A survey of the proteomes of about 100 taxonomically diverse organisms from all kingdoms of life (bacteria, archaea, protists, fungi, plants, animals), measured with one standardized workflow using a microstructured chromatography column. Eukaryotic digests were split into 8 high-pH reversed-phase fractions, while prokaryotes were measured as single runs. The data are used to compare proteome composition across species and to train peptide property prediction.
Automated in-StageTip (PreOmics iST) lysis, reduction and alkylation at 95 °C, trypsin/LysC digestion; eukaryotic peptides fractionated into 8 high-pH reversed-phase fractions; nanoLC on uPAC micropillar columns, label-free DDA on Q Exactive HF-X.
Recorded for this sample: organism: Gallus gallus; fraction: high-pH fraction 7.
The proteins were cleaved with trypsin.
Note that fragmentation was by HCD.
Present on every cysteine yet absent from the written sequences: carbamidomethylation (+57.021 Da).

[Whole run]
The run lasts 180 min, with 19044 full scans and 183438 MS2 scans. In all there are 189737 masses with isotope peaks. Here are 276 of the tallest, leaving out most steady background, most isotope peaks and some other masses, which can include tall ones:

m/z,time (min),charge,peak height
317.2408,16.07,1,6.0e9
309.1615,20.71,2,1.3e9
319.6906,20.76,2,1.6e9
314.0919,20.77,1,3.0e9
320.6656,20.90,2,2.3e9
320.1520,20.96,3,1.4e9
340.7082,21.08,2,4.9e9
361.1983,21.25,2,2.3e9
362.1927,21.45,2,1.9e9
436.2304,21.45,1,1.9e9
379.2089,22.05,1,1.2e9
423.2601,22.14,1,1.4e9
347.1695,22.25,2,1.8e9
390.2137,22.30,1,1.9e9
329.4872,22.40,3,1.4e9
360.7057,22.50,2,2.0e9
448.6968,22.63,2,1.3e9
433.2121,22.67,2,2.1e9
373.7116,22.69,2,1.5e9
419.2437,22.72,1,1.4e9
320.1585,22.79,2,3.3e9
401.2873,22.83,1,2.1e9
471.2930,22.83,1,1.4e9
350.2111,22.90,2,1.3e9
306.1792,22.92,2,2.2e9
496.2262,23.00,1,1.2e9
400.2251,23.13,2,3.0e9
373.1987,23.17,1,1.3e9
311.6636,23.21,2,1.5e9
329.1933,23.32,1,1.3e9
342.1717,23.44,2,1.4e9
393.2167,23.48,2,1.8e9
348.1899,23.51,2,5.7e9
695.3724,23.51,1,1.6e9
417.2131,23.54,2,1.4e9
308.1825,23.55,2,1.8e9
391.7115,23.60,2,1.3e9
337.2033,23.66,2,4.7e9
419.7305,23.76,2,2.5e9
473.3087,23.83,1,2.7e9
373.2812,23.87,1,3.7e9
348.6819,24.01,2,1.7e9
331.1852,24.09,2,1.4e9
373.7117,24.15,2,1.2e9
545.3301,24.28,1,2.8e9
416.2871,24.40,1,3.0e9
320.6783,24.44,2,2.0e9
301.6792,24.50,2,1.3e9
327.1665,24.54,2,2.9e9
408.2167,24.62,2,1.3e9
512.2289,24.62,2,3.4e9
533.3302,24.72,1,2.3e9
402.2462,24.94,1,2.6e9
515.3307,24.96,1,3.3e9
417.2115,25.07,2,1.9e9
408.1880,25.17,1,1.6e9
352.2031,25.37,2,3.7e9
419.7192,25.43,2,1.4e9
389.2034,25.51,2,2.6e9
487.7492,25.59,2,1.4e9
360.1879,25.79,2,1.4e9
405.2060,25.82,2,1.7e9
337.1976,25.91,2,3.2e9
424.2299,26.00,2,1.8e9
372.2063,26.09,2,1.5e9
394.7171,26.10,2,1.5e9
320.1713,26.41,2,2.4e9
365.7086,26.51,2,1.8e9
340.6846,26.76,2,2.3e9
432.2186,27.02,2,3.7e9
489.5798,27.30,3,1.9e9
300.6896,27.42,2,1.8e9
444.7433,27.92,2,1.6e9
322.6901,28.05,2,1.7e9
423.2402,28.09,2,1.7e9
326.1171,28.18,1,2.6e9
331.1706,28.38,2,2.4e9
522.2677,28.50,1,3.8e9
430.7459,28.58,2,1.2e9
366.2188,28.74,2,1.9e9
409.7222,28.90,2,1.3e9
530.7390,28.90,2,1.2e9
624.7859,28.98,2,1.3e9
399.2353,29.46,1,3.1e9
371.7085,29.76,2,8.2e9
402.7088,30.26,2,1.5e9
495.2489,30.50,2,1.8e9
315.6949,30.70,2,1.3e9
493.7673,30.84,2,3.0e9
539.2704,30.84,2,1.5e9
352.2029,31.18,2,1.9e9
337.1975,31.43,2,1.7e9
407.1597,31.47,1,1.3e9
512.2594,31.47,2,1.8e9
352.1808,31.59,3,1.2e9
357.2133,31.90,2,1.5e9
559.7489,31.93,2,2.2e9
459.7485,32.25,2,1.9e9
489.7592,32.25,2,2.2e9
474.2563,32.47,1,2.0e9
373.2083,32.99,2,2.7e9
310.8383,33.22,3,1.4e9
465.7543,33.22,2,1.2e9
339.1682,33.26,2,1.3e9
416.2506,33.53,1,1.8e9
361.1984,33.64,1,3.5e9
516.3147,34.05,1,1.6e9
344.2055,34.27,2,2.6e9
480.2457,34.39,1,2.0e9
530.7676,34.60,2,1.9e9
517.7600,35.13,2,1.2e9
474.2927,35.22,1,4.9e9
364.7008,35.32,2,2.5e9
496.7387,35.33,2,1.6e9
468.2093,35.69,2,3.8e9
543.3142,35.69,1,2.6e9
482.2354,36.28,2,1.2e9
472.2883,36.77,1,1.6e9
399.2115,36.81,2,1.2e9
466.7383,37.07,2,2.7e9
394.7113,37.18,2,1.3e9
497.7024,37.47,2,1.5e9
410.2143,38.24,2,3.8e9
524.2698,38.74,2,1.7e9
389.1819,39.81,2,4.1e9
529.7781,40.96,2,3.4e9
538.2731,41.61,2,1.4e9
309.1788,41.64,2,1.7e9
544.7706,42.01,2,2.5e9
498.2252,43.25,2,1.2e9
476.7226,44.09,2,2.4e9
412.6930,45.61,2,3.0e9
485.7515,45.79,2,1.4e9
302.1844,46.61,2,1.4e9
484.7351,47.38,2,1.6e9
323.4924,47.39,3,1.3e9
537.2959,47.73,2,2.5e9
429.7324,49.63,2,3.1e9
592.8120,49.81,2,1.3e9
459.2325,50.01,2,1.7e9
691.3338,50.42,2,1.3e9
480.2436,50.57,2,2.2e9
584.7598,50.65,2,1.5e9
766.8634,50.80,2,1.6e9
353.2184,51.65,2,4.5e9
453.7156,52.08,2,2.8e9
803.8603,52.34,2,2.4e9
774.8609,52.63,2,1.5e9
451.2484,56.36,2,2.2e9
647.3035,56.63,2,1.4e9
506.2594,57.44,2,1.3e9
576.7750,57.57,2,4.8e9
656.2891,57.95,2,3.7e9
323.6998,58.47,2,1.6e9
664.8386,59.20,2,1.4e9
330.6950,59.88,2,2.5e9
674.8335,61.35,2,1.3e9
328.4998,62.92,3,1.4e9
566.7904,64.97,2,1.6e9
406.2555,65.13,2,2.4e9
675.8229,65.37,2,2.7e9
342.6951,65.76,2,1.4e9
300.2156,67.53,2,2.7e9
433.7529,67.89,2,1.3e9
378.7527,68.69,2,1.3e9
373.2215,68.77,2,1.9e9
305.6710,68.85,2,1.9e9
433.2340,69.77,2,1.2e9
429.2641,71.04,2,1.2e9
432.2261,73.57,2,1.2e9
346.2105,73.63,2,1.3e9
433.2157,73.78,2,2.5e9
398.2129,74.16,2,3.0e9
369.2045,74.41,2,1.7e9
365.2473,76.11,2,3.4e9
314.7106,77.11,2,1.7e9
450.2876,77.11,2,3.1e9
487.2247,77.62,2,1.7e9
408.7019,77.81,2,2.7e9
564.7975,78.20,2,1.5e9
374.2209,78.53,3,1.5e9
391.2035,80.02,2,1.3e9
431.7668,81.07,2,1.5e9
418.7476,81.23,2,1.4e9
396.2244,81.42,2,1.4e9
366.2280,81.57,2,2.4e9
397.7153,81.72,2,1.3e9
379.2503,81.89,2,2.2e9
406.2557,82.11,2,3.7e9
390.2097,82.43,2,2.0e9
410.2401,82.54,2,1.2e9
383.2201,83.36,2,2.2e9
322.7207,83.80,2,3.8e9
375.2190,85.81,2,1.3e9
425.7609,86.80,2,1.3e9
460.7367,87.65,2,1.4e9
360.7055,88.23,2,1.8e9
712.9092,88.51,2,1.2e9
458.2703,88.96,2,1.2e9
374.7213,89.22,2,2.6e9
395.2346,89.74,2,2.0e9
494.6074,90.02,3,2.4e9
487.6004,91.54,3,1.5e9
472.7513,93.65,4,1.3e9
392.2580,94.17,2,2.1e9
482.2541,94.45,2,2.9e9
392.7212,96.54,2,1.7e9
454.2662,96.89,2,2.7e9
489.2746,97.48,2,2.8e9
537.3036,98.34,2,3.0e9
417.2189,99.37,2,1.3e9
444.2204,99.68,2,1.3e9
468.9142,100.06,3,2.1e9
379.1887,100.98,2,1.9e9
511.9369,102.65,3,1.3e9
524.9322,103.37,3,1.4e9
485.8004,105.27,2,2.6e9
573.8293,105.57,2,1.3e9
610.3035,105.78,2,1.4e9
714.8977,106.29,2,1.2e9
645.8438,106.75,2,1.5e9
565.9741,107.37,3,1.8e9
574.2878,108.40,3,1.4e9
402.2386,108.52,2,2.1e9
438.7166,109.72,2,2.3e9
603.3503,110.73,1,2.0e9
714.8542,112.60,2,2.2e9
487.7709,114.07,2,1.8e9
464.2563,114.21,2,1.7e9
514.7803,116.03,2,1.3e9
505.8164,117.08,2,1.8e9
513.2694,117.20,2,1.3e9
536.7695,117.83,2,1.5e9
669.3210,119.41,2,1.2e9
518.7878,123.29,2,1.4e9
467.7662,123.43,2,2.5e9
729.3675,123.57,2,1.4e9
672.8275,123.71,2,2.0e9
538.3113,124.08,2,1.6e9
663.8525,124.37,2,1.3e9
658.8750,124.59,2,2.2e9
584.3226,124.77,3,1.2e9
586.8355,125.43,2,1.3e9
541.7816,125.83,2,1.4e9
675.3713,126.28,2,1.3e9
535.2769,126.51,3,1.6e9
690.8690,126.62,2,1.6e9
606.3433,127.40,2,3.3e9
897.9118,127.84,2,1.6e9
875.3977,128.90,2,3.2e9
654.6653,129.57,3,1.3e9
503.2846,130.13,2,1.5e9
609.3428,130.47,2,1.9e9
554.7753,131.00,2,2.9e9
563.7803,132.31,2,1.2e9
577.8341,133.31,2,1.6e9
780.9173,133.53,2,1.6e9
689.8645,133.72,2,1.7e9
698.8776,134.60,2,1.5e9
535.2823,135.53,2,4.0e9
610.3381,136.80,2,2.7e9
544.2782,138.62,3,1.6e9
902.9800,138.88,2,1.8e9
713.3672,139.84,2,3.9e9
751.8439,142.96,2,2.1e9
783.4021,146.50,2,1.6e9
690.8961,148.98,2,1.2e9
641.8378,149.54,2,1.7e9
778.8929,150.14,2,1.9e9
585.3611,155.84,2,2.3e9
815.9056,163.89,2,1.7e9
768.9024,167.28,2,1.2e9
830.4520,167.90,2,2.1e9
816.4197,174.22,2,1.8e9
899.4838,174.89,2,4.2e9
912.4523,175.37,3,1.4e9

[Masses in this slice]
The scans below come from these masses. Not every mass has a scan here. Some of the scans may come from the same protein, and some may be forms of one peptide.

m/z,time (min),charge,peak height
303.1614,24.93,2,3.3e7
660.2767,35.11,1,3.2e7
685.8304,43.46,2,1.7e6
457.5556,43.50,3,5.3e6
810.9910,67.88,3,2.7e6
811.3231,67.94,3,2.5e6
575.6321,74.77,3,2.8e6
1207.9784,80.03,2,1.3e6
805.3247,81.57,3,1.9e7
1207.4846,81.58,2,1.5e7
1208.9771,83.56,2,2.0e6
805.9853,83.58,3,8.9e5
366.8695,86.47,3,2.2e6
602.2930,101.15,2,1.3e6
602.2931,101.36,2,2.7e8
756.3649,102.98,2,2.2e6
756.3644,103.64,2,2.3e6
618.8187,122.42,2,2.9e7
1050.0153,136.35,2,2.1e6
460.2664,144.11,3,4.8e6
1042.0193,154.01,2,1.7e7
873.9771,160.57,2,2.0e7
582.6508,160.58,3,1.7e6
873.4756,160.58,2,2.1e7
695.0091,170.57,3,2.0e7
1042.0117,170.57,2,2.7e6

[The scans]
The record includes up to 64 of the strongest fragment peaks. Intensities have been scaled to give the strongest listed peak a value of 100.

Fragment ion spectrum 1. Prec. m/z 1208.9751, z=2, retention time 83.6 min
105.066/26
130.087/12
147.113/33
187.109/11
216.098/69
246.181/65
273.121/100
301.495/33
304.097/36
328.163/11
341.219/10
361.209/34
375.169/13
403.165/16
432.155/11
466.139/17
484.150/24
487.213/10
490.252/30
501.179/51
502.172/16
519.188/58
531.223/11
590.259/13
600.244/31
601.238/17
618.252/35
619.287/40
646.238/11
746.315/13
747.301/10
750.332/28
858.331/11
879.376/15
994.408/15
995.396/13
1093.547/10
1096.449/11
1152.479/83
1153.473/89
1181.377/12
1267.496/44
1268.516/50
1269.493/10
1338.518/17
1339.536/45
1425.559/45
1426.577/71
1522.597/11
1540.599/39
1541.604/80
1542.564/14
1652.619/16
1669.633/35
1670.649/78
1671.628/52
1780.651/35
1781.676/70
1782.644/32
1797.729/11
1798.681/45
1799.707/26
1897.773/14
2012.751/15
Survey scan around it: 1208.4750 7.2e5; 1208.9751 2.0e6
Annotation: 147.11 y(1)+ +K | 246.18 y(2)+ +V | 361.21 y(3)+ +D | 490.25 y(4)+ +E | 619.29 y(5)+ +E | 750.33 y(6)+ +M | 879.38 y(7)+ +E | 994.41 y(8)+ +D | 1152.48 y(10)+ +GT | 1267.50 y(11)+ +N(deam) | 1338.52 y(12)+ +A | 1425.56 y(13)+ +S | 1540.60 y(14)+ +D | 1669.63 y(15)+ +E | 1797.73 y(16)+ +Q | 216.10 b(2)+ +SQ | 273.12 b(3)+ +G | 519.19 b(5)+ +MD | 618.25 b(6)+ +V | 746.32 b(7)+ +Q | 130.09 y(1)-NH3+ | 1522.60 y(14)-H2O+ | 1652.62 y(15)-NH3+ | 1780.65 y(16)-NH3+ | 501.18 b(5)-H2O+ | 600.24 b(6)-H2O+ | 601.24 b(6)-NH3+ | 858.33 b(8)-NH3+ | 590.26 a(6)+ | 304.10 int(GMD) | 403.17 int(GMDV) | 432.16 int(QGMD) | 1153.47 y(10)+ iso1 | 1541.60 y(14)+ iso1 | 1670.65 y(15)+ iso1
ID: SQGMDVQEDSAN(deam)GTDEMEEDVK isolated at M+2 (confidence 90%)

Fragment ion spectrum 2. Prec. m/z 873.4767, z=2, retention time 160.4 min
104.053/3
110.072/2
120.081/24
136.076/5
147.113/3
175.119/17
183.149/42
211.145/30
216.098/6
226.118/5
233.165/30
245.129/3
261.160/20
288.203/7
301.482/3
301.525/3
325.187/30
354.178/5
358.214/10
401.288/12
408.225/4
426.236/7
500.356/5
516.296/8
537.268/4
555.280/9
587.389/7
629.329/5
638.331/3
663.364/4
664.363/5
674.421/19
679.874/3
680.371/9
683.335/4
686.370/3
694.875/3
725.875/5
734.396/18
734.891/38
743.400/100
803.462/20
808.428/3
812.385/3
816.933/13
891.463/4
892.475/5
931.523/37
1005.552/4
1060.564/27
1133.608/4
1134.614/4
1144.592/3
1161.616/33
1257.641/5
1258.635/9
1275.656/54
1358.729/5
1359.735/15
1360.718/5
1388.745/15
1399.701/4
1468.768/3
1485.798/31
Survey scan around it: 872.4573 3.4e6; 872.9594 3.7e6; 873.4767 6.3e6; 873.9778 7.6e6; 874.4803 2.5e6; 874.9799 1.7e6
Annotation: 175.12 y(1)+ +R | 288.20 y(2)+ +L | 401.29 y(3)+ +L | 500.36 y(4)+ +V | 587.39 y(5)+ +S | 674.42 y(6)+ +S | 803.46 y(7)+ +E | 931.52 y(8)+ +Q | 1060.56 y(9)+ +E | 1161.62 y(10)+ +T | 1275.66 y(11)+ +N | 638.33 y(11)++ | 1388.75 y(12)+ +L | 694.88 y(12)++ | 1485.80 y(13)+ +P | 743.40 y(13)++ | 816.93 y(14)++ +F | 261.16 b(2)+ +LF | 358.21 b(3)+ +P | 1144.59 y(10)-NH3+ | 1257.64 y(11)-H2O+ | 1258.64 y(11)-NH3+ | 629.33 y(11)-H2O++ | 1468.77 y(13)-NH3+ | 734.40 y(13)-H2O++ | 734.89 y(13)-NH3++ | 808.43 y(14)-NH3++ | 233.17 a(2)+ | 183.15 int(PL-CO) | 211.15 int(PL) | 216.10 int(NT) | 245.13 int(FP) | 325.19 int(PLN) | 426.24 int(PLNT) | 555.28 int(PLNTE) | 683.34 int(PLNTEQ) | 120.08 imm. F
ID: LFPLNTEQESSVLLR (confidence 99%)

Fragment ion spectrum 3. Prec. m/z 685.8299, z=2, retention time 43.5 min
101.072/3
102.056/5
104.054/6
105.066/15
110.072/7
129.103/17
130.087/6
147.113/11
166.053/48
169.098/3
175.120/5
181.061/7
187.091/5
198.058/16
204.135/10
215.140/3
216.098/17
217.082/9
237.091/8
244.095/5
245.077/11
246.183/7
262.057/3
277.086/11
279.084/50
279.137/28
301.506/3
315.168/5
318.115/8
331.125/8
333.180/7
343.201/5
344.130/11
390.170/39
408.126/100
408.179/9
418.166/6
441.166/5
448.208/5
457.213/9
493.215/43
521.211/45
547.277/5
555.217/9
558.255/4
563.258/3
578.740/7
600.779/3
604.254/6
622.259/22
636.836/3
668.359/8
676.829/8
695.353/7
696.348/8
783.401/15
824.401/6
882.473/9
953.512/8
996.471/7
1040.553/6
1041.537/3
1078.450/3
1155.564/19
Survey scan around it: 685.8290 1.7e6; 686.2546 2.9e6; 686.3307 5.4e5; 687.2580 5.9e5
Annotation: 147.11 y(1)+ +K | 204.14 y(2)+ +G | 333.18 y(3)+ +E | 448.21 y(4)+ +D | 547.28 y(5)+ +V | 783.40 y(7)+ +VH | 882.47 y(8)+ +V | 953.51 y(9)+ +A | 1040.55 y(10)+ +S | 1155.56 y(11)+ +D | 216.10 b(2)+ +SQ | 331.13 b(3)+ +D | 418.17 b(4)+ +S | 824.40 b(8)+ | 129.10 y(1)-H2O+ | 130.09 y(1)-NH3+ | 315.17 y(3)-H2O+ | 604.25 b(12)-NH3++ | 676.83 p-H2O++ | 101.07 imm. Q | 102.06 imm. E | 110.07 imm. H
ID: SQDSAVVHVDEGK (confidence 99%)

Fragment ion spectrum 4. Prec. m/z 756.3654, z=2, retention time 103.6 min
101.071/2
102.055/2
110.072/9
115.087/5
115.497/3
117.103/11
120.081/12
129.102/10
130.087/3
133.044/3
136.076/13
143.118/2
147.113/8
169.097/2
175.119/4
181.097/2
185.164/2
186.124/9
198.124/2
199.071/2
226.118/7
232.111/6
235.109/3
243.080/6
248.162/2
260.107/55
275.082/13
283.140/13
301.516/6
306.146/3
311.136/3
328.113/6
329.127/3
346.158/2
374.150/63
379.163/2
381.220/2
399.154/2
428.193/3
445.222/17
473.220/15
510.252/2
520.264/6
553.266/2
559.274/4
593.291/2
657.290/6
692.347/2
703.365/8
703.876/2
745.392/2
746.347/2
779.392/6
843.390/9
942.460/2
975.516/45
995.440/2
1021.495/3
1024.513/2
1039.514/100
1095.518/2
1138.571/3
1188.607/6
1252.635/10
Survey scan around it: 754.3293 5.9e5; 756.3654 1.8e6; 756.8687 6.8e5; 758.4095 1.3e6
Annotation: 147.11 y(1)+ +K | 381.22 y(3)+ +SF | 510.25 y(4)+ +E | 657.29 y(5)+ +M(ox) | 843.39 y(7)+ +SV | 942.46 y(8)+ +V | 1039.51 y(9)+ +P | 520.26 y(9)++ | 1138.57 y(10)+ +V | 1252.64 y(11)+ +N | 260.11 b(2)+ +VC | 374.15 b(3)+ +N | 473.22 b(4)+ +V | 129.10 y(1)-H2O+ | 130.09 y(1)-NH3+ | 593.29 y(5)-CH4SO+ | 779.39 y(7)-CH4SO+ | 975.52 y(9)-CH4SO+ | 1021.50 y(9)-H2O+ | 232.11 a(2)+ | 346.16 a(3)+ | 445.22 a(4)+ | 235.11 int(SF) | 275.08 int(CN) | 102.06 imm. E | 120.08 imm. F | 133.04 imm. C(cam)
ID: VCNVPVSVM(ox)ESFK (confidence 99%)

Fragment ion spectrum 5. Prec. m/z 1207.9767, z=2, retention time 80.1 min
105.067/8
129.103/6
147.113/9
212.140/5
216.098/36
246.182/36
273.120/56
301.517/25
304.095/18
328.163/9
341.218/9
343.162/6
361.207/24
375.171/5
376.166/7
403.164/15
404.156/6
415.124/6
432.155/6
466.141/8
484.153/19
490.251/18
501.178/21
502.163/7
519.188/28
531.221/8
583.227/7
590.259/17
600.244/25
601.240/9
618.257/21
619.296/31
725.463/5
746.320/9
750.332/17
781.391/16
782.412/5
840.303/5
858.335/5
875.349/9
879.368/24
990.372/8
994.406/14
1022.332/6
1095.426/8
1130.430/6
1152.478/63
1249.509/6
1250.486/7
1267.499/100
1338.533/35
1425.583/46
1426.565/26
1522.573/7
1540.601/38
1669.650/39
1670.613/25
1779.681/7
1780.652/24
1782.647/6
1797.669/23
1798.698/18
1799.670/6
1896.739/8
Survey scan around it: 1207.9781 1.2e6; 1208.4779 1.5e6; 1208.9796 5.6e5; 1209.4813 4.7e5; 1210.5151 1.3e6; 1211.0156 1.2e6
Annotation: 147.11 y(1)+ +K | 246.18 y(2)+ +V | 361.21 y(3)+ +D | 490.25 y(4)+ +E | 619.30 y(5)+ +E | 750.33 y(6)+ +M | 879.37 y(7)+ +E | 994.41 y(8)+ +D | 1152.48 y(10)+ +GT | 1267.50 y(11)+ +N(deam) | 1338.53 y(12)+ +A | 1425.58 y(13)+ +S | 1540.60 y(14)+ +D | 1669.65 y(15)+ +E | 1797.67 y(16)+ +Q | 1896.74 y(17)+ +V | 216.10 b(2)+ +SQ | 273.12 b(3)+ +G | 404.16 b(4)+ +M | 519.19 b(5)+ +D | 618.26 b(6)+ +V | 746.32 b(7)+ +Q | 875.35 b(8)+ +E | 990.37 b(9)+ +D | 129.10 y(1)-H2O+ | 1249.51 y(11)-H2O+ | 1250.49 y(11)-NH3+ | 1522.57 y(14)-H2O+ | 1779.68 y(16)-H2O+ | 1780.65 y(16)-NH3+ | 501.18 b(5)-H2O+ | 502.16 b(5)-NH3+ | 600.24 b(6)-H2O+ | 601.24 b(6)-NH3+ | 858.34 b(8)-NH3+ | 1130.43 b(11)-H2O+ | 376.17 a(4)+ | 590.26 a(6)+ | 304.10 int(GMD) | 343.16 int(DVQ) | 403.16 int(GMDV) | 432.16 int(QGMD)
ID: SQGMDVQEDSAN(deam)GTDEMEEDVK (confidence 99%)

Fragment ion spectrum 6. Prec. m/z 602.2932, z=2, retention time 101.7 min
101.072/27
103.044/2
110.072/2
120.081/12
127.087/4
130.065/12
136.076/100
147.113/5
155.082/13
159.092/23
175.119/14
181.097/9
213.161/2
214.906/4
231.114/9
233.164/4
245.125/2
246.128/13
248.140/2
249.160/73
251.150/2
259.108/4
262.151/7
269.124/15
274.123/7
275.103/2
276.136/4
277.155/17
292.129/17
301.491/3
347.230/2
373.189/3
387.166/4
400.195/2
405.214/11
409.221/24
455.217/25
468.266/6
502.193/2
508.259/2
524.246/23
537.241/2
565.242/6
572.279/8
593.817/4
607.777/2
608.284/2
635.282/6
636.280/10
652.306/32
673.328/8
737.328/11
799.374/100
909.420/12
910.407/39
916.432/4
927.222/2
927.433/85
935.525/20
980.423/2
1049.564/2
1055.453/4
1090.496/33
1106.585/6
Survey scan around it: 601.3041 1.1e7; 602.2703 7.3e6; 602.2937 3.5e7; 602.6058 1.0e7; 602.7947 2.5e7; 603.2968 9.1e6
Annotation: 175.12 y(1)+ +R | 262.15 y(2)+ +S | 409.22 y(3)+ +F | 524.25 y(4)+ +D | 652.31 y(5)+ +Q | 799.37 y(6)+ +F | 400.20 y(6)++ | 927.43 y(7)+ +Q | 1090.50 y(8)+ +Y | 277.16 b(2)+ +IY | 405.21 b(3)+ +Q | 245.13 y(2)-NH3+ | 635.28 y(5)-NH3+ | 909.42 y(7)-H2O+ | 910.41 y(7)-NH3+ | 455.22 y(7)-H2O++ | 537.24 y(8)-NH3++ | 249.16 a(2)+ | 248.14 int(QF-CO) | 276.14 int(QF) | 292.13 int(YQ) | 101.07 imm. Q | 120.08 imm. F | 136.08 imm. Y
ID: IYQFQDFSR (confidence 99%)

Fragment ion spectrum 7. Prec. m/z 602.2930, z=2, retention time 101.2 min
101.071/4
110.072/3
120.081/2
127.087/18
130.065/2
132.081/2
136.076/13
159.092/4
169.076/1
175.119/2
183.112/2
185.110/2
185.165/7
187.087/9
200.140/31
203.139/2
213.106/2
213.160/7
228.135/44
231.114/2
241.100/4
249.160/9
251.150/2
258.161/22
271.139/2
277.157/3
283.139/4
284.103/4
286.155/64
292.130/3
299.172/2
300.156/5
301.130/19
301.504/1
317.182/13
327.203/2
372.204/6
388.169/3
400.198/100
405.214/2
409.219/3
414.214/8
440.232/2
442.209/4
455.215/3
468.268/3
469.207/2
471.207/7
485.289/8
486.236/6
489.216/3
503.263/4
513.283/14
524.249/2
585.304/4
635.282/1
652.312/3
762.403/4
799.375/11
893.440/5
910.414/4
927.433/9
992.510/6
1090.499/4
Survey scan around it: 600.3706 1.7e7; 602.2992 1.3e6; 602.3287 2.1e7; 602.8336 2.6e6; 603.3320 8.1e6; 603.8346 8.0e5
The same precursor as scan 6. Shared peaks include that scan's b(3)+, y(1)+, y(3)+, y(4)+, y(5)+, y(6)+, y(7)+ and y(8)+.
Annotation: 175.12 y(1)+ +R | 409.22 y(3)+ +FS | 524.25 y(4)+ +D | 652.31 y(5)+ +Q | 799.38 y(6)+ +F | 927.43 y(7)+ +Q | 1090.50 y(8)+ +Y | 277.16 b(2)+ +IY | 405.21 b(3)+ +Q | 635.28 y(5)-NH3+ | 910.41 y(7)-NH3+ | 455.22 y(7)-H2O++ | 249.16 a(2)+ | 101.07 imm. Q | 120.08 imm. F | 136.08 imm. Y
ID: IYQFQDFSR (confidence 90%)

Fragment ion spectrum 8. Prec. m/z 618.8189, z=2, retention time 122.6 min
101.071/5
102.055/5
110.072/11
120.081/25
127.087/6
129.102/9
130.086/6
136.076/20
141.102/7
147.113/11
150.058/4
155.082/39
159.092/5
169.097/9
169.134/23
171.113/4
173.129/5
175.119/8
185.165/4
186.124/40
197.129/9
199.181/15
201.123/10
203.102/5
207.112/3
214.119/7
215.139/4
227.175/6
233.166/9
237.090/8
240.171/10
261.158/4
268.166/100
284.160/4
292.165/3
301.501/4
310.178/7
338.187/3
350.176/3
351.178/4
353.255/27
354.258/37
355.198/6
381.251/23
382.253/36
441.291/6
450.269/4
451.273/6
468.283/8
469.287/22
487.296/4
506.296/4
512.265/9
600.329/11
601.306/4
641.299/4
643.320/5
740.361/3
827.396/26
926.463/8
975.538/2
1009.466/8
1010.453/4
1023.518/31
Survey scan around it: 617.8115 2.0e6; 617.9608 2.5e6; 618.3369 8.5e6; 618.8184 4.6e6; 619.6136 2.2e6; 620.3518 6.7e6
Annotation: 147.11 y(1)+ +K | 641.30 y(5)+ | 740.36 y(6)+ +V | 827.40 y(7)+ +S | 926.46 y(8)+ +V | 1023.52 y(9)+ +P | 512.27 y(9)++ | 214.12 b(2)+ +NV | 129.10 y(1)-H2O+ | 130.09 y(1)-NH3+ | 186.12 a(2)+ | 284.16 int(PVS) | 102.06 imm. E | 120.08 imm. F
ID: NVPVSVMESFK (confidence 99%)

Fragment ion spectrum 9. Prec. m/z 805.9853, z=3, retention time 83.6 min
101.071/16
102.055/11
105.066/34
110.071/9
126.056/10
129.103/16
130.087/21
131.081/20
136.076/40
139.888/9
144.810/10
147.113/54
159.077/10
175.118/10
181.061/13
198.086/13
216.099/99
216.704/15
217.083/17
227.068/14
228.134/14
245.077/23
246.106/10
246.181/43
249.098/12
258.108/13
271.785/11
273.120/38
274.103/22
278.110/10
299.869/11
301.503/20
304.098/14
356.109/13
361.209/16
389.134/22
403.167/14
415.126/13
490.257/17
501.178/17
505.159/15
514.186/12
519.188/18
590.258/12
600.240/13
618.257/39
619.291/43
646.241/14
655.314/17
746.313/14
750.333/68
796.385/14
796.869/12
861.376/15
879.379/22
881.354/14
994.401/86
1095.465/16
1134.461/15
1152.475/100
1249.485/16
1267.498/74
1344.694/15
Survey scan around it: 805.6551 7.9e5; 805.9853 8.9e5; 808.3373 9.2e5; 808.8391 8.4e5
Annotation: 147.11 y(1)+ +K | 246.18 y(2)+ +V | 361.21 y(3)+ +D | 490.26 y(4)+ +E | 619.29 y(5)+ +E | 750.33 y(6)+ +M | 879.38 y(7)+ +E | 994.40 y(8)+ +D | 1095.47 y(9)+ +T | 1152.48 y(10)+ +G | 1267.50 y(11)+ +N(deam) | 216.10 b(2)+ +SQ | 273.12 b(3)+ +G | 519.19 b(5)+ +MD | 618.26 b(6)+ +V | 746.31 b(7)+ +Q | 129.10 y(1)-H2O+ | 130.09 y(1)-NH3+ | 861.38 y(7)-H2O+ | 1134.46 y(10)-H2O+ | 1249.49 y(11)-H2O+ | 198.09 b(2)-H2O+ | 501.18 b(5)-H2O+ | 600.24 b(6)-H2O+ | 590.26 a(6)+ | 131.08 int(SA-CO) | 159.08 int(SA) | 217.08 int(TD) | 227.07 int(ED-H2O) | 228.13 int(VQ) | 245.08 int(ED) | 258.11 int(QE) | 274.10 int(DSA) | 304.10 int(GMD) | 389.13 int(DSAN(deam)) | 403.17 int(GMDV) | 505.16 int(DEME) | 101.07 imm. Q | 102.06 imm. E
ID: SQGMDVQEDSAN(deam)GTDEMEEDVK isolated at M+1 (confidence 90%)

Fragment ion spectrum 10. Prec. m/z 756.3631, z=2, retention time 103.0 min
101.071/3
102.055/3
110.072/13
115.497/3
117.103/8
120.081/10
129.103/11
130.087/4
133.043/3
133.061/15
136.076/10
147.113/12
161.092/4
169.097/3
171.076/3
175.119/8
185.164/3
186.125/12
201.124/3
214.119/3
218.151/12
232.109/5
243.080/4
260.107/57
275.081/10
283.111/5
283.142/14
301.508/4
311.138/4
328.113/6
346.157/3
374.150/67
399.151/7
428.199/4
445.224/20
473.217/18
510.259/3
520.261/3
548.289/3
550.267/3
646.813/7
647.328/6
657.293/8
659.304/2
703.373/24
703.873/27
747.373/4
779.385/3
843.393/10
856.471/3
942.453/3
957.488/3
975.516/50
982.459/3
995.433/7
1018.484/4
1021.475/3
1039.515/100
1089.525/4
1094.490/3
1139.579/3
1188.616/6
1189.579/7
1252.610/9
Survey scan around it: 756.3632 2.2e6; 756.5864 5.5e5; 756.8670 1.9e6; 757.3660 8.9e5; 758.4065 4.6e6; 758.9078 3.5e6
Same precursor as scan 4. Shared peaks include scan 4's b(4)+, y(1)+, y(4)+, y(5)+, y(7)+, y(8)+, y(9)+ and y(9)++.
Annotation: 147.11 y(1)+ +K | 510.26 y(4)+ +ESF | 657.29 y(5)+ +M(ox) | 843.39 y(7)+ +SV | 942.45 y(8)+ +V | 1039.52 y(9)+ +P | 520.26 y(9)++ | 260.11 b(2)+ +VC | 374.15 b(3)+ +N | 473.22 b(4)+ +V | 129.10 y(1)-H2O+ | 130.09 y(1)-NH3+ | 975.52 y(9)-CH4SO+ | 232.11 a(2)+ | 346.16 a(3)+ | 445.22 a(4)+ | 186.13 int(NV-CO) | 214.12 int(NV) | 275.08 int(CN) | 659.30 int(PVSVM(ox)E) | 102.06 imm. E | 120.08 imm. F | 133.04 imm. C(cam)
ID: VCNVPVSVM(ox)ESFK (confidence 99%)

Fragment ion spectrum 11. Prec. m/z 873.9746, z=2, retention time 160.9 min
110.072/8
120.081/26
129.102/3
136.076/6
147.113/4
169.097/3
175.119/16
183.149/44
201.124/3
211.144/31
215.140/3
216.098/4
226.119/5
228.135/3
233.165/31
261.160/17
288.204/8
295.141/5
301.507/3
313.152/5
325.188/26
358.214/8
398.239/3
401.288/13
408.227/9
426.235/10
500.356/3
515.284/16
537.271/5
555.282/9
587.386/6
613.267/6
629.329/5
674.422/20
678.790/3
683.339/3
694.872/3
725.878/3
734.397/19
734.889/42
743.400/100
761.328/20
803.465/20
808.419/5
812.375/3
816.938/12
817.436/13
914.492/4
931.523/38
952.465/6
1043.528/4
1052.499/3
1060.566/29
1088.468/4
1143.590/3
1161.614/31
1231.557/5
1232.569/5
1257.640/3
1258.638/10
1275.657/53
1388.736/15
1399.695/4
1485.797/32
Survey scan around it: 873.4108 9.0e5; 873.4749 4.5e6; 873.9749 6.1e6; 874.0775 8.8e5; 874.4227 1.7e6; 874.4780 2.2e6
Annotation: 175.12 y(1)+ +R | 288.20 y(2)+ +L | 401.29 y(3)+ +L | 500.36 y(4)+ +V | 587.39 y(5)+ +S | 674.42 y(6)+ +S | 803.47 y(7)+ +E | 931.52 y(8)+ +Q | 1060.57 y(9)+ +E | 1161.61 y(10)+ +T | 1275.66 y(11)+ +N | 1388.74 y(12)+ +L | 694.87 y(12)++ | 1485.80 y(13)+ +P | 743.40 y(13)++ | 816.94 y(14)++ +F | 261.16 b(2)+ +LF | 358.21 b(3)+ +P | 914.49 y(8)-NH3+ | 1257.64 y(11)-H2O+ | 1258.64 y(11)-NH3+ | 629.33 y(11)-H2O++ | 734.40 y(13)-H2O++ | 734.89 y(13)-NH3++ | 808.42 y(14)-NH3++ | 233.17 a(2)+ | 183.15 int(PL-CO) | 211.14 int(PL) | 216.10 int(NT) | 228.14 int(LN) | 325.19 int(PLN) | 426.24 int(PLNT) | 555.28 int(PLNTE) | 683.34 int(PLNTEQ) | 120.08 imm. F | 817.44 y(14)++ iso1
ID: LFPLNTEQESSVLLR isolated at M+1 (confidence 99%)

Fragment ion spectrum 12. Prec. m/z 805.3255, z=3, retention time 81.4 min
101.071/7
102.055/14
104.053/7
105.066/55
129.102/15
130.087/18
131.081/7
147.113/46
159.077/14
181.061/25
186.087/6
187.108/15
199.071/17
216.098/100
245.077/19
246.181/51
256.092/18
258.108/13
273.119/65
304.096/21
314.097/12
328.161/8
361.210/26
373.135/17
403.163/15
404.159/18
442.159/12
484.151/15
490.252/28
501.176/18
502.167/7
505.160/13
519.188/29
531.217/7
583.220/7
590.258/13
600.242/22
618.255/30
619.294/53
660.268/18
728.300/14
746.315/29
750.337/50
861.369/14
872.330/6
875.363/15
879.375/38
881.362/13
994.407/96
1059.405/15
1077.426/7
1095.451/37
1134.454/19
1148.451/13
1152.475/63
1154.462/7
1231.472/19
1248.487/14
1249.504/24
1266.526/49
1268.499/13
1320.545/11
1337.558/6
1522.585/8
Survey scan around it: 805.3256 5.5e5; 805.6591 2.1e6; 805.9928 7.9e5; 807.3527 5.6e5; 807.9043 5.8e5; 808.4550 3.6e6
Against scan 5, this peptide measures about 0.98 Da lighter. Recurring here: that scan's y(2)+, y(3)+, y(4)+, y(5)+, y(6)+, y(7)+, y(8)+ and y(10)+. Moved by the same mass: scan 5's y(11)+ to 1266.53, y(12)+ to 1337.56.
Annotation: 147.11 y(1)+ +K | 246.18 y(2)+ +V | 361.21 y(3)+ +D | 490.25 y(4)+ +E | 619.29 y(5)+ +E | 750.34 y(6)+ +M | 879.38 y(7)+ +E | 994.41 y(8)+ +D | 1095.45 y(9)+ +T | 1152.48 y(10)+ +G | 1266.53 y(11)+ +N | 1337.56 y(12)+ +A | 216.10 b(2)+ +SQ | 273.12 b(3)+ +G | 404.16 b(4)+ +M | 519.19 b(5)+ +D | 618.26 b(6)+ +V | 746.32 b(7)+ +Q | 875.36 b(8)+ +E | 1077.43 b(10)+ +DS | 1148.45 b(11)+ +A | 129.10 y(1)-H2O+ | 130.09 y(1)-NH3+ | 861.37 y(7)-H2O+ | 1134.45 y(10)-H2O+ | 1249.50 y(11)-NH3+ | 1320.55 y(12)-NH3+ | 660.27 y(12)-H2O++ | 1522.59 y(14)-NH3+ | 199.07 b(2)-NH3+ | 256.09 b(3)-NH3+ | 501.18 b(5)-H2O+ | 502.17 b(5)-NH3+ | 600.24 b(6)-H2O+ | 728.30 b(7)-H2O+ | 1059.41 b(10)-H2O+ | 590.26 a(6)+ | 131.08 int(SA-CO) | 159.08 int(SA) | 186.09 int(QG) | 245.08 int(ED) | 258.11 int(QE) | 304.10 int(GMD) | 373.14 int(QED) | 403.16 int(GMDV) | 505.16 int(DEME) | 101.07 imm. Q | 102.06 imm. E | 104.05 imm. M
ID: SQGMDVQEDSANGTDEMEEDVK (confidence 99%)

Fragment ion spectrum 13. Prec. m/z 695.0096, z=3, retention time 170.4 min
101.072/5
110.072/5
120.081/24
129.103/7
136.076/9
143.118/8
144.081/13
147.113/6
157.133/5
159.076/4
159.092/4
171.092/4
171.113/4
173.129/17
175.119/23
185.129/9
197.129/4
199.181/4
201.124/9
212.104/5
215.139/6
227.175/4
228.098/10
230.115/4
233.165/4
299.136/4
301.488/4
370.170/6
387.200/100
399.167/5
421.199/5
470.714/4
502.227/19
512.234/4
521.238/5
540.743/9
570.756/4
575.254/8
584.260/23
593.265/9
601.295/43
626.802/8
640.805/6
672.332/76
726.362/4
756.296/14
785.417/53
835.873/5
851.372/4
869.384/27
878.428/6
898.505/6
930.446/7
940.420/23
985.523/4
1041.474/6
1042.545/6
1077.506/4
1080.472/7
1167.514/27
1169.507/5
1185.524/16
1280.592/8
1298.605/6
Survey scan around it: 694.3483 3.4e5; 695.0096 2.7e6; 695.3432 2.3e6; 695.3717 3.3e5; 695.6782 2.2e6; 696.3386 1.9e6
Annotation: 175.12 y(1)+ +R | 387.20 y(3)+ +PD | 502.23 y(4)+ +D | 601.30 y(5)+ +V | 672.33 y(6)+ +A | 785.42 y(7)+ +L | 898.51 y(8)+ +L | 756.30 b(7)+ | 869.38 b(8)+ +I | 940.42 b(9)+ +A | 470.71 b(9)++ | 1041.47 b(10)+ +T | 521.24 b(10)++ | 1185.52 b(12)+ +GS | 593.27 b(12)++ | 1298.61 b(13)+ +L | 370.17 y(3)-NH3+ | 851.37 b(8)-H2O+ | 512.23 b(10)-H2O++ | 1080.47 b(11)-H2O+ | 540.74 b(11)-H2O++ | 1167.51 b(12)-H2O+ | 1280.59 b(13)-H2O+ | 640.81 b(13)-H2O++ | 143.12 int(AV-CO) | 157.13 int(IA-CO) | 159.08 int(TG) | 171.11 int(AV) | 173.13 int(SL-CO) | 185.13 int(IA) | 199.18 int(LI-CO) | 201.12 int(SL) | 212.10 int(ATG-H2O) | 227.18 int(LI) | 230.12 int(ATG) | 110.07 imm. H
ID: SN(deam)GMHDLIATGSLLAVDPDR (confidence 95%)

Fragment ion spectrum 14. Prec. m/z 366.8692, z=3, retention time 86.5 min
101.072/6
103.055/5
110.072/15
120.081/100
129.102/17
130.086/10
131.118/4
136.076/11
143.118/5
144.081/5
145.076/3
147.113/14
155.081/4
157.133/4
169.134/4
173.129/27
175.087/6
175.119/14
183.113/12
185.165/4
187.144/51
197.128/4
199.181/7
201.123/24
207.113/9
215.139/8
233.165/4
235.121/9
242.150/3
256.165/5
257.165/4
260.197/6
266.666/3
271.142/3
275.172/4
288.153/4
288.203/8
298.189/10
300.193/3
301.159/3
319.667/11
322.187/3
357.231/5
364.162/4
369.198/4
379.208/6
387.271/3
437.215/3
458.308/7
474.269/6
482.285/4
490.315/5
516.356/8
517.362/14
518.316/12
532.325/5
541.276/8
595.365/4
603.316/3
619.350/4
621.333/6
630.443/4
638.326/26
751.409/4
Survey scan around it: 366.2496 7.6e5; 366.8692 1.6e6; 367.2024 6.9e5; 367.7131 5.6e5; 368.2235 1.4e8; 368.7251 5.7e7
Annotation: 147.11 y(1)+ +K | 275.17 y(2)+ +Q | 541.28 y(4)+ +HE | 271.14 y(4)++ | 638.33 y(5)+ +P | 319.67 y(5)++ | 751.41 y(6)+ +L | 129.10 y(1)-H2O+ | 130.09 y(1)-NH3+ | 207.11 a(2)+ | 364.16 int(PHE) | 101.07 imm. Q | 110.07 imm. H | 120.08 imm. F
ID: FSLLPHEQK (confidence 98%)

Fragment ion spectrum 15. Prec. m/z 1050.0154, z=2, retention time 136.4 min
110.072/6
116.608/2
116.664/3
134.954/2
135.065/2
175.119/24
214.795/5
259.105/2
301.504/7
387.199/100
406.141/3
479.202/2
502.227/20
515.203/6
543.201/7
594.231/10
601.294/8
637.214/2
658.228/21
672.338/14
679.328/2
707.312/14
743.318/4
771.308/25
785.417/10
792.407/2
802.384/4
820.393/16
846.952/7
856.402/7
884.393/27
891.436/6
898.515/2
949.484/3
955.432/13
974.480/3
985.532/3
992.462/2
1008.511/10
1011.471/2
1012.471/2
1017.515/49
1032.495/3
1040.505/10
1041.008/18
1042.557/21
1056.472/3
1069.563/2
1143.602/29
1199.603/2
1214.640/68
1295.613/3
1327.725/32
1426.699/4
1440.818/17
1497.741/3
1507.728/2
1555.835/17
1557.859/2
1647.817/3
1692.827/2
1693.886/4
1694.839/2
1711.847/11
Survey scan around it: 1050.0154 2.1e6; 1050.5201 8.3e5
Annotation: 175.12 y(1)+ +R | 387.20 y(3)+ +PD | 502.23 y(4)+ +D | 601.29 y(5)+ +V | 672.34 y(6)+ +A | 785.42 y(7)+ +L | 985.53 y(9)+ +SL | 1042.56 y(10)+ +G | 1143.60 y(11)+ +T | 1214.64 y(12)+ +A | 1327.73 y(13)+ +I | 1440.82 y(14)+ +L | 1555.84 y(15)+ +D | 846.95 y(16)++ +H | 259.11 b(3)+ +SNG | 406.14 b(4)+ +M(ox) | 543.20 b(5)+ +H | 658.23 b(6)+ +D | 771.31 b(7)+ +L | 884.39 b(8)+ +I | 955.43 b(9)+ +A | 1056.47 b(10)+ +T | 1426.70 b(14)+ | 1497.74 b(15)+ +A | 1711.85 b(17)+ +VD | 479.20 b(5)-CH4SO+ | 594.23 b(6)-CH4SO+ | 707.31 b(7)-CH4SO+ | 820.39 b(8)-CH4SO+ | 891.44 b(9)-CH4SO+ | 1295.61 b(13)-H2O+ | 515.20 a(5)+ | 743.32 a(7)+ | 856.40 a(8)+ | 1017.52 p-CH4SO++ | 1040.51 p-H2O++ | 1041.01 p-NH3++ | 110.07 imm. H
ID: SNGM(ox)HDLIATGSLLAVDPDR isolated at M+1 (confidence 99%)

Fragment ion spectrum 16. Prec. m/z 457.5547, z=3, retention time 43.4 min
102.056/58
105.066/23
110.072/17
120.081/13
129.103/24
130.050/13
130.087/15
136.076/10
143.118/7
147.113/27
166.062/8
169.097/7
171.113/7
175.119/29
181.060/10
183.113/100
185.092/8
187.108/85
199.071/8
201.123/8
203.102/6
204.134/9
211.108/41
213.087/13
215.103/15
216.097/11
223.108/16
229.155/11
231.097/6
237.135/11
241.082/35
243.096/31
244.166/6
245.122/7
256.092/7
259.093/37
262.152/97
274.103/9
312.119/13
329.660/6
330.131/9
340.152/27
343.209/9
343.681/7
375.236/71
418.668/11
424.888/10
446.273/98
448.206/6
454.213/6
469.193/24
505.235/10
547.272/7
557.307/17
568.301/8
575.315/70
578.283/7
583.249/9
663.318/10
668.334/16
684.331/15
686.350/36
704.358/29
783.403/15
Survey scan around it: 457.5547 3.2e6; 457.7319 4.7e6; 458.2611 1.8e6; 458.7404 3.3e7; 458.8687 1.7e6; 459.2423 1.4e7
The same neutral mass as scan 3, at another charge and at about the same time. The peaks in common include that scan's b(2)+, y(1)+, y(2)+, y(4)+, y(5)+ and y(7)+.
Annotation: 147.11 y(1)+ +K | 204.13 y(2)+ +G | 448.21 y(4)+ +DE | 547.27 y(5)+ +V | 684.33 y(6)+ +H | 783.40 y(7)+ +V | 578.28 y(11)++ | 216.10 b(2)+ +SQ | 129.10 y(1)-H2O+ | 130.09 y(1)-NH3+ | 187.11 y(2)-NH3+ | 199.07 b(2)-NH3+ | 102.06 imm. E | 110.07 imm. H
ID: SQDSAVVHVDEGK (confidence 99%)

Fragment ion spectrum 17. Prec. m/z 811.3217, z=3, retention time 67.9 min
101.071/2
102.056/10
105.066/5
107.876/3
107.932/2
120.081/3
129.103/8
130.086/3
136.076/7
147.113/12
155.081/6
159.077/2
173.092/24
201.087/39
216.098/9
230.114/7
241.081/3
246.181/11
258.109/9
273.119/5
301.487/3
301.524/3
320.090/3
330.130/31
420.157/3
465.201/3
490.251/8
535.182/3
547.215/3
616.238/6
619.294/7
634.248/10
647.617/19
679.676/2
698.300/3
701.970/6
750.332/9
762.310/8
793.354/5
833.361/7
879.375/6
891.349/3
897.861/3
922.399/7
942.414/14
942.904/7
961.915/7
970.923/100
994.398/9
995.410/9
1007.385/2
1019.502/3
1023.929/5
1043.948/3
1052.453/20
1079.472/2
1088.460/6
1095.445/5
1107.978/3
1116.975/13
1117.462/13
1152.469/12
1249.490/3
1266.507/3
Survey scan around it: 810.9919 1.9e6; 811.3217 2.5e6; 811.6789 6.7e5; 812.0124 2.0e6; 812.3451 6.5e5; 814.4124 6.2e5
Annotation: 147.11 y(1)+ +K | 246.18 y(2)+ +V | 490.25 y(4)+ +ED | 619.29 y(5)+ +E | 750.33 y(6)+ +M | 879.38 y(7)+ +E | 994.40 y(8)+ +D | 1095.45 y(9)+ +T | 1152.47 y(10)+ +G | 1266.51 y(11)+ +N | 216.10 b(2)+ +SQ | 273.12 b(3)+ +G | 420.16 b(4)+ +M(ox) | 535.18 b(5)+ +D | 634.25 b(6)+ +V | 762.31 b(7)+ +Q | 891.35 b(8)+ +E | 129.10 y(1)-H2O+ | 130.09 y(1)-NH3+ | 1249.49 y(11)-NH3+ | 616.24 b(6)-H2O+ | 320.09 int(GM(ox)D) | 101.07 imm. Q | 102.06 imm. E | 995.41 y(8)+ iso1
ID: SQGM(ox)DVQEDSANGTDEMEEDVK isolated at M+2 (confidence 65%); or SQGM(ox)DVQEDSAN(deam)GTDEMEEDVK isolated at M+1 (confidence 35%)
The extra dalton could be deamidation or an isotope peak.

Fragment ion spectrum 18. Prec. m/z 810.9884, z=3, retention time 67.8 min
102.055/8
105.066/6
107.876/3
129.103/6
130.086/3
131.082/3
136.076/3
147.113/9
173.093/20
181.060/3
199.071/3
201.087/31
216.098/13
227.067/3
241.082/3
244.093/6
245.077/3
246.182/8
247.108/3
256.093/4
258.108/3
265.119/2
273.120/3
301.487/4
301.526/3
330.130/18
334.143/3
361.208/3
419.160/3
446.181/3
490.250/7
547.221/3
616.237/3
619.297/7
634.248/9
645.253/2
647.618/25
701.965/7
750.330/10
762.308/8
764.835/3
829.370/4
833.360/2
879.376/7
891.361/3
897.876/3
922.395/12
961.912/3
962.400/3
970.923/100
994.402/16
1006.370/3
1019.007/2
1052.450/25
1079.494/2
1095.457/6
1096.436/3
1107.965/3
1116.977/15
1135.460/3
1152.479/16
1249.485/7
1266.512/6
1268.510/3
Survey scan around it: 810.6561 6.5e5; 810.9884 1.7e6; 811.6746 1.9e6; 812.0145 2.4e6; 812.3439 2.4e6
Annotation: 147.11 y(1)+ +K | 246.18 y(2)+ +V | 361.21 y(3)+ +D | 490.25 y(4)+ +E | 619.30 y(5)+ +E | 750.33 y(6)+ +M | 879.38 y(7)+ +E | 994.40 y(8)+ +D | 1095.46 y(9)+ +T | 1152.48 y(10)+ +G | 1266.51 y(11)+ +N | 216.10 b(2)+ +SQ | 273.12 b(3)+ +G | 634.25 b(6)+ +M(ox)DV | 762.31 b(7)+ +Q | 891.36 b(8)+ +E | 1006.37 b(9)+ +D | 129.10 y(1)-H2O+ | 130.09 y(1)-NH3+ | 1135.46 y(10)-NH3+ | 1249.49 y(11)-NH3+ | 199.07 b(2)-NH3+ | 256.09 b(3)-NH3+ | 616.24 b(6)-H2O+ | 419.16 int(GM(ox)DV) | 102.06 imm. E
ID: SQGM(ox)DVQEDSANGTDEMEEDVK isolated at M+1 (confidence 95%)

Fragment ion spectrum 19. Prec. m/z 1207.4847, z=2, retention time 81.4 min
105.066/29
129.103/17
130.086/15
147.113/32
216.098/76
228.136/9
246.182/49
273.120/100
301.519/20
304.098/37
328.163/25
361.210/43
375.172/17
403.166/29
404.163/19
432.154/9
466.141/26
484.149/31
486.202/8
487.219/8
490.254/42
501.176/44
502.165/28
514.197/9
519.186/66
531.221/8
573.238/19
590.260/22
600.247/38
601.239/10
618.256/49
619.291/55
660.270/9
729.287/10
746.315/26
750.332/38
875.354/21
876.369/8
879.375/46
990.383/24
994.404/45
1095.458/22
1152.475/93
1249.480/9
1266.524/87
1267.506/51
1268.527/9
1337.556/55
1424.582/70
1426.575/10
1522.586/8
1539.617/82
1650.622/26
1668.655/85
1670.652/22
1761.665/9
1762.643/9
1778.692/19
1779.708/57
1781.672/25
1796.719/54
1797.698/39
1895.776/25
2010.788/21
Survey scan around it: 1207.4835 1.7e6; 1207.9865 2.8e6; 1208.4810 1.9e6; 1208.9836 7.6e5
Same neutral mass as scan 12, at another charge and at about the same time. The peaks in common include that scan's y(5)+, y(6)+, y(7)+, y(8)+, y(9)+, y(10)+, y(11)+ and y(12)+.
Annotation: 147.11 y(1)+ +K | 246.18 y(2)+ +V | 361.21 y(3)+ +D | 490.25 y(4)+ +E | 619.29 y(5)+ +E | 750.33 y(6)+ +M | 879.38 y(7)+ +E | 994.40 y(8)+ +D | 1095.46 y(9)+ +T | 1152.48 y(10)+ +G | 1266.52 y(11)+ +N | 1337.56 y(12)+ +A | 1424.58 y(13)+ +S | 1539.62 y(14)+ +D | 1668.66 y(15)+ +E | 1796.72 y(16)+ +Q | 1895.78 y(17)+ +V | 2010.79 y(18)+ +D | 216.10 b(2)+ +SQ | 273.12 b(3)+ +G | 404.16 b(4)+ +M | 519.19 b(5)+ +D | 618.26 b(6)+ +V | 746.32 b(7)+ +Q | 875.35 b(8)+ +E | 990.38 b(9)+ +D | 129.10 y(1)-H2O+ | 130.09 y(1)-NH3+ | 1249.48 y(11)-NH3+ | 660.27 y(12)-H2O++ | 1522.59 y(14)-NH3+ | 1650.62 y(15)-H2O+ | 1778.69 y(16)-H2O+ | 1779.71 y(16)-NH3+ | 501.18 b(5)-H2O+ | 502.17 b(5)-NH3+ | 600.25 b(6)-H2O+ | 601.24 b(6)-NH3+ | 729.29 b(7)-NH3+ | 590.26 a(6)+ | 228.14 int(VQ) | 304.10 int(GMD) | 403.17 int(GMDV) | 432.15 int(QGMD)
ID: SQGMDVQEDSANGTDEMEEDVK (confidence 99%)

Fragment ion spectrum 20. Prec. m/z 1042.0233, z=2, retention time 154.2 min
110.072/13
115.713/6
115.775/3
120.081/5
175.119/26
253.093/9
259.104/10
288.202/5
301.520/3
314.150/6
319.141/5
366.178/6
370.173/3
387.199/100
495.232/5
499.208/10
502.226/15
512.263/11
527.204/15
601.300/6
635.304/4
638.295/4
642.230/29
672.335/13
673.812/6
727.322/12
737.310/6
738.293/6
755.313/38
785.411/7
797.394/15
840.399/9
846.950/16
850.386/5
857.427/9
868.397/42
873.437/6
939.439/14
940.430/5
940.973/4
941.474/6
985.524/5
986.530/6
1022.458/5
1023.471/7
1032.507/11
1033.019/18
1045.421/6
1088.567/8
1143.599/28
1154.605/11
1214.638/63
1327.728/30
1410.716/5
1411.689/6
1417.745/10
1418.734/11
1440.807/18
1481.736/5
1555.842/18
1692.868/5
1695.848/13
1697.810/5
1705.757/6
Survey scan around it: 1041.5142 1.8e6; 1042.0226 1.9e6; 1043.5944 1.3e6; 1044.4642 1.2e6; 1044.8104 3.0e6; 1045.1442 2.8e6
Annotation: 175.12 y(1)+ +R | 387.20 y(3)+ +PD | 502.23 y(4)+ +D | 601.30 y(5)+ +V | 672.34 y(6)+ +A | 785.41 y(7)+ +L | 985.52 y(9)+ +SL | 1143.60 y(11)+ +TG | 1214.64 y(12)+ +A | 1327.73 y(13)+ +I | 1440.81 y(14)+ +L | 1555.84 y(15)+ +D | 1692.87 y(16)+ +H | 846.95 y(16)++ | 940.97 y(18)++ +GM | 259.10 b(3)+ +SNG | 527.20 b(5)+ +MH | 642.23 b(6)+ +D | 755.31 b(7)+ +L | 868.40 b(8)+ +I | 939.44 b(9)+ +A | 1410.72 b(14)+ | 1481.74 b(15)+ +A | 1695.85 b(17)+ +VD | 370.17 y(3)-NH3+ | 737.31 b(7)-H2O+ | 738.29 b(7)-NH3+ | 850.39 b(8)-H2O+ | 1022.46 b(10)-H2O+ | 1023.47 b(10)-NH3+ | 499.21 a(5)+ | 727.32 a(7)+ | 840.40 a(8)+ | 1032.51 p-H2O++ | 1033.02 p-NH3++ | 253.09 int(HD) | 366.18 int(HDL) | 110.07 imm. H | 941.47 y(18)++ iso1 | 986.53 y(9)+ iso1
ID: SNGMHDLIATGSLLAVDPDR isolated at M+1 (confidence 99%)

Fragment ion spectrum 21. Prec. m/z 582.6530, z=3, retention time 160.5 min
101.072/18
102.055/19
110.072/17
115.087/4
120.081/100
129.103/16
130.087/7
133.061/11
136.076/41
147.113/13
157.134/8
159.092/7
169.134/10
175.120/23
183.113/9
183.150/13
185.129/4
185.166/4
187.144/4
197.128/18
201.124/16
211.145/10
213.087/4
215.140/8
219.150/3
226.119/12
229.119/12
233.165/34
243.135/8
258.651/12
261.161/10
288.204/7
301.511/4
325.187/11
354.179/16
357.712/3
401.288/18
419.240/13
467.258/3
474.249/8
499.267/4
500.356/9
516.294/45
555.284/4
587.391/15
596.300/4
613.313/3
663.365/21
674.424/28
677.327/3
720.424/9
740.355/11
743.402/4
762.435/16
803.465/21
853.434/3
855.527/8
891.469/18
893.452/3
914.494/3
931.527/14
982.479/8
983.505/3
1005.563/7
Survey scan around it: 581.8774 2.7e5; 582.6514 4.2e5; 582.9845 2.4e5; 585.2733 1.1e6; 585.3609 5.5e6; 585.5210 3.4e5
The same neutral mass as scan 2, at another charge and at about the same time. Shared peaks include scan 2's y(2)+, y(3)+, y(4)+, y(5)+, y(6)+, y(7)+, y(8)+ and y(13)++.
Annotation: 175.12 y(1)+ +R | 288.20 y(2)+ +L | 401.29 y(3)+ +L | 500.36 y(4)+ +V | 587.39 y(5)+ +S | 674.42 y(6)+ +S | 803.47 y(7)+ +E | 931.53 y(8)+ +Q | 743.40 y(13)++ | 261.16 b(2)+ +LF | 914.49 y(8)-NH3+ | 233.17 a(2)+ | 325.19 int(PLN) | 101.07 imm. Q | 102.06 imm. E | 120.08 imm. F
ID: LFPLNTEQESSVLLR (confidence 99%)

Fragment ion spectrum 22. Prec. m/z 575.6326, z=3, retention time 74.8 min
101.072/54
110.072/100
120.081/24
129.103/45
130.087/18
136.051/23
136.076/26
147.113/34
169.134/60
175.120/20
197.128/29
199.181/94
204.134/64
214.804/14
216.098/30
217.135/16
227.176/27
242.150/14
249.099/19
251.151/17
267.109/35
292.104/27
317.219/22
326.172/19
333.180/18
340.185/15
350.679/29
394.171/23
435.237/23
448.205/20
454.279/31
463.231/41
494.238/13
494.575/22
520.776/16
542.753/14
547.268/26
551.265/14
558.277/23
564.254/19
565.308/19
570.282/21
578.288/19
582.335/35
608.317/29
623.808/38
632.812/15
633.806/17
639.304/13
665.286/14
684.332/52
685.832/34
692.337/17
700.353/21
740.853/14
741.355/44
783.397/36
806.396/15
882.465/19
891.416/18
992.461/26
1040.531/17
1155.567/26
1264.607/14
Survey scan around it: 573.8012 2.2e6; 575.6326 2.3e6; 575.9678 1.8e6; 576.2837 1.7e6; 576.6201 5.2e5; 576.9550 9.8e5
Against scan 3, the neutral mass is about 354.23 Da heavier. Recurring here: that scan's y(2)+, y(3)+, y(4)+, y(5)+, y(7)+, y(8)+, y(10)+ and y(11)+.
Annotation: 147.11 y(1)+ +K | 204.13 y(2)+ +G | 333.18 y(3)+ +E | 448.21 y(4)+ +D | 547.27 y(5)+ +V | 684.33 y(6)+ +H | 783.40 y(7)+ +V | 882.47 y(8)+ +V | 1040.53 y(10)+ +SA | 520.78 y(10)++ | 1155.57 y(11)+ +D | 578.29 y(11)++ | 685.83 y(13)++ +SQ | 806.40 y(15)++ +LQ | 227.18 b(2)+ +LL | 129.10 y(1)-H2O+ | 130.09 y(1)-NH3+ | 633.81 y(12)-NH3++ | 740.85 y(14)-H2O++ | 741.36 y(14)-NH3++ | 199.18 a(2)+ | 216.10 int(QS) | 242.15 int(LQ) | 101.07 imm. Q | 110.07 imm. H
ID: LLQSQDSAVVHVDEGK (confidence 99%)

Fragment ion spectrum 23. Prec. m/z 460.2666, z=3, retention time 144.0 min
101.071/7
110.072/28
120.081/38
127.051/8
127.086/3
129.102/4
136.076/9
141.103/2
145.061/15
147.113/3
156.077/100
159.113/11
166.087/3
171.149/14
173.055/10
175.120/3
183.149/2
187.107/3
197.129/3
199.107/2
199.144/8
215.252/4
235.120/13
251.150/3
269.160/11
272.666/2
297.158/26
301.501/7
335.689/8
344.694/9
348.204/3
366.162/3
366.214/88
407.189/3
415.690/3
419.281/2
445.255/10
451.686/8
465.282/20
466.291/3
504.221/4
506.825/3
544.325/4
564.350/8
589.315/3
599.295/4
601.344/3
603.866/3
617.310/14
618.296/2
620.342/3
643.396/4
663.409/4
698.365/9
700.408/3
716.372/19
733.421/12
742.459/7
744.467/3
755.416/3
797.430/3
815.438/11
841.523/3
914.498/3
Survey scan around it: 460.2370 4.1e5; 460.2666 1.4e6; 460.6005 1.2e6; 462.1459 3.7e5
Annotation: 156.08 y(1)+ +H | 269.16 y(2)+ +L | 366.21 y(3)+ +P | 465.28 y(4)+ +V | 564.35 y(5)+ +V | 663.41 y(6)+ +V | 506.83 y(9)++ +HLV | 603.87 y(11)++ +PP | 173.06 b(2)+ +DG | 504.22 b(5)+ +PPH | 617.31 b(6)+ +L | 716.37 b(7)+ +V | 815.44 b(8)+ +V | 914.50 b(9)+ +V | 251.15 y(2)-H2O+ | 348.20 y(3)-H2O+ | 599.30 b(6)-H2O+ | 698.37 b(7)-H2O+ | 797.43 b(8)-H2O+ | 145.06 a(2)+ | 171.15 int(VV-CO) | 197.13 int(VP) | 199.14 int(VV) | 235.12 int(PH) | 445.26 int(PPHL) | 544.33 int(PPHLV) | 643.40 int(PPHLVV) | 110.07 imm. H
ID: DGPPHLVVVVPLH (confidence 99%)

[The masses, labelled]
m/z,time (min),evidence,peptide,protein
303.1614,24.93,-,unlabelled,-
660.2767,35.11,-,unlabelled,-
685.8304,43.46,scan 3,SQDSAVVHVDEGK,SMG6
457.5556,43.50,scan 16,SQDSAVVHVDEGK,SMG6
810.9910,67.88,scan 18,SQGM(ox)DVQEDSANGTDEMEEDVK isolated at M+1,SMG6
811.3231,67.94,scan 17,SQGM(ox)DVQEDSANGTDEMEEDVK isolated at M+2 (uncertain),SMG6
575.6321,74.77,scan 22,LLQSQDSAVVHVDEGK,SMG6
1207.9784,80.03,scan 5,SQGMDVQEDSAN(deam)GTDEMEEDVK,SMG6
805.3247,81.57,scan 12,SQGMDVQEDSANGTDEMEEDVK,SMG6
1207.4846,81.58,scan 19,SQGMDVQEDSANGTDEMEEDVK,SMG6
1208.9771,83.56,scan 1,SQGMDVQEDSAN(deam)GTDEMEEDVK isolated at M+2,SMG6
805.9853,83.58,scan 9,SQGMDVQEDSAN(deam)GTDEMEEDVK isolated at M+1,SMG6
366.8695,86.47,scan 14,FSLLPHEQK,SMG6
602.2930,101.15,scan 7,IYQFQDFSR,SMG6
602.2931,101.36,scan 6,IYQFQDFSR,SMG6
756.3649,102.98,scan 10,VCNVPVSVM(ox)ESFK,SMG6
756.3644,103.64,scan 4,VCNVPVSVM(ox)ESFK,SMG6
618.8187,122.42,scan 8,NVPVSVMESFK,SMG6
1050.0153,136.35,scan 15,SNGM(ox)HDLIATGSLLAVDPDR isolated at M+1,SMG6
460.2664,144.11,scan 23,DGPPHLVVVVPLH,SMG6
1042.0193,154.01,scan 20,SNGMHDLIATGSLLAVDPDR isolated at M+1,SMG6
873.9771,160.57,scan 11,LFPLNTEQESSVLLR isolated at M+1,SMG6
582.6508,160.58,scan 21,LFPLNTEQESSVLLR,SMG6
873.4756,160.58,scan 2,LFPLNTEQESSVLLR,SMG6
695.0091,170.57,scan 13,SN(deam)GMHDLIATGSLLAVDPDR,SMG6
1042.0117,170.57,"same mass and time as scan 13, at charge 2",SN(deam)GMHDLIATGSLLAVDPDR,SMG6

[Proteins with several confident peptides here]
- Scans 1, 2, 3, 4, 5, 6, 7, 8, 9, 10, 11, 12, 13, 14, 15, 16, 17, 18, 19, 20, 21, 22 and 23: 10 peptides of Pre-rRNA-processing protein TSR1 homolog (SMG6, A0A8V1ANL1). These scans cover residues 80-92, 103-118, 220-234, 322-343, 531-539, 566-578, 586-594 and 676-695 of its 1458 residues.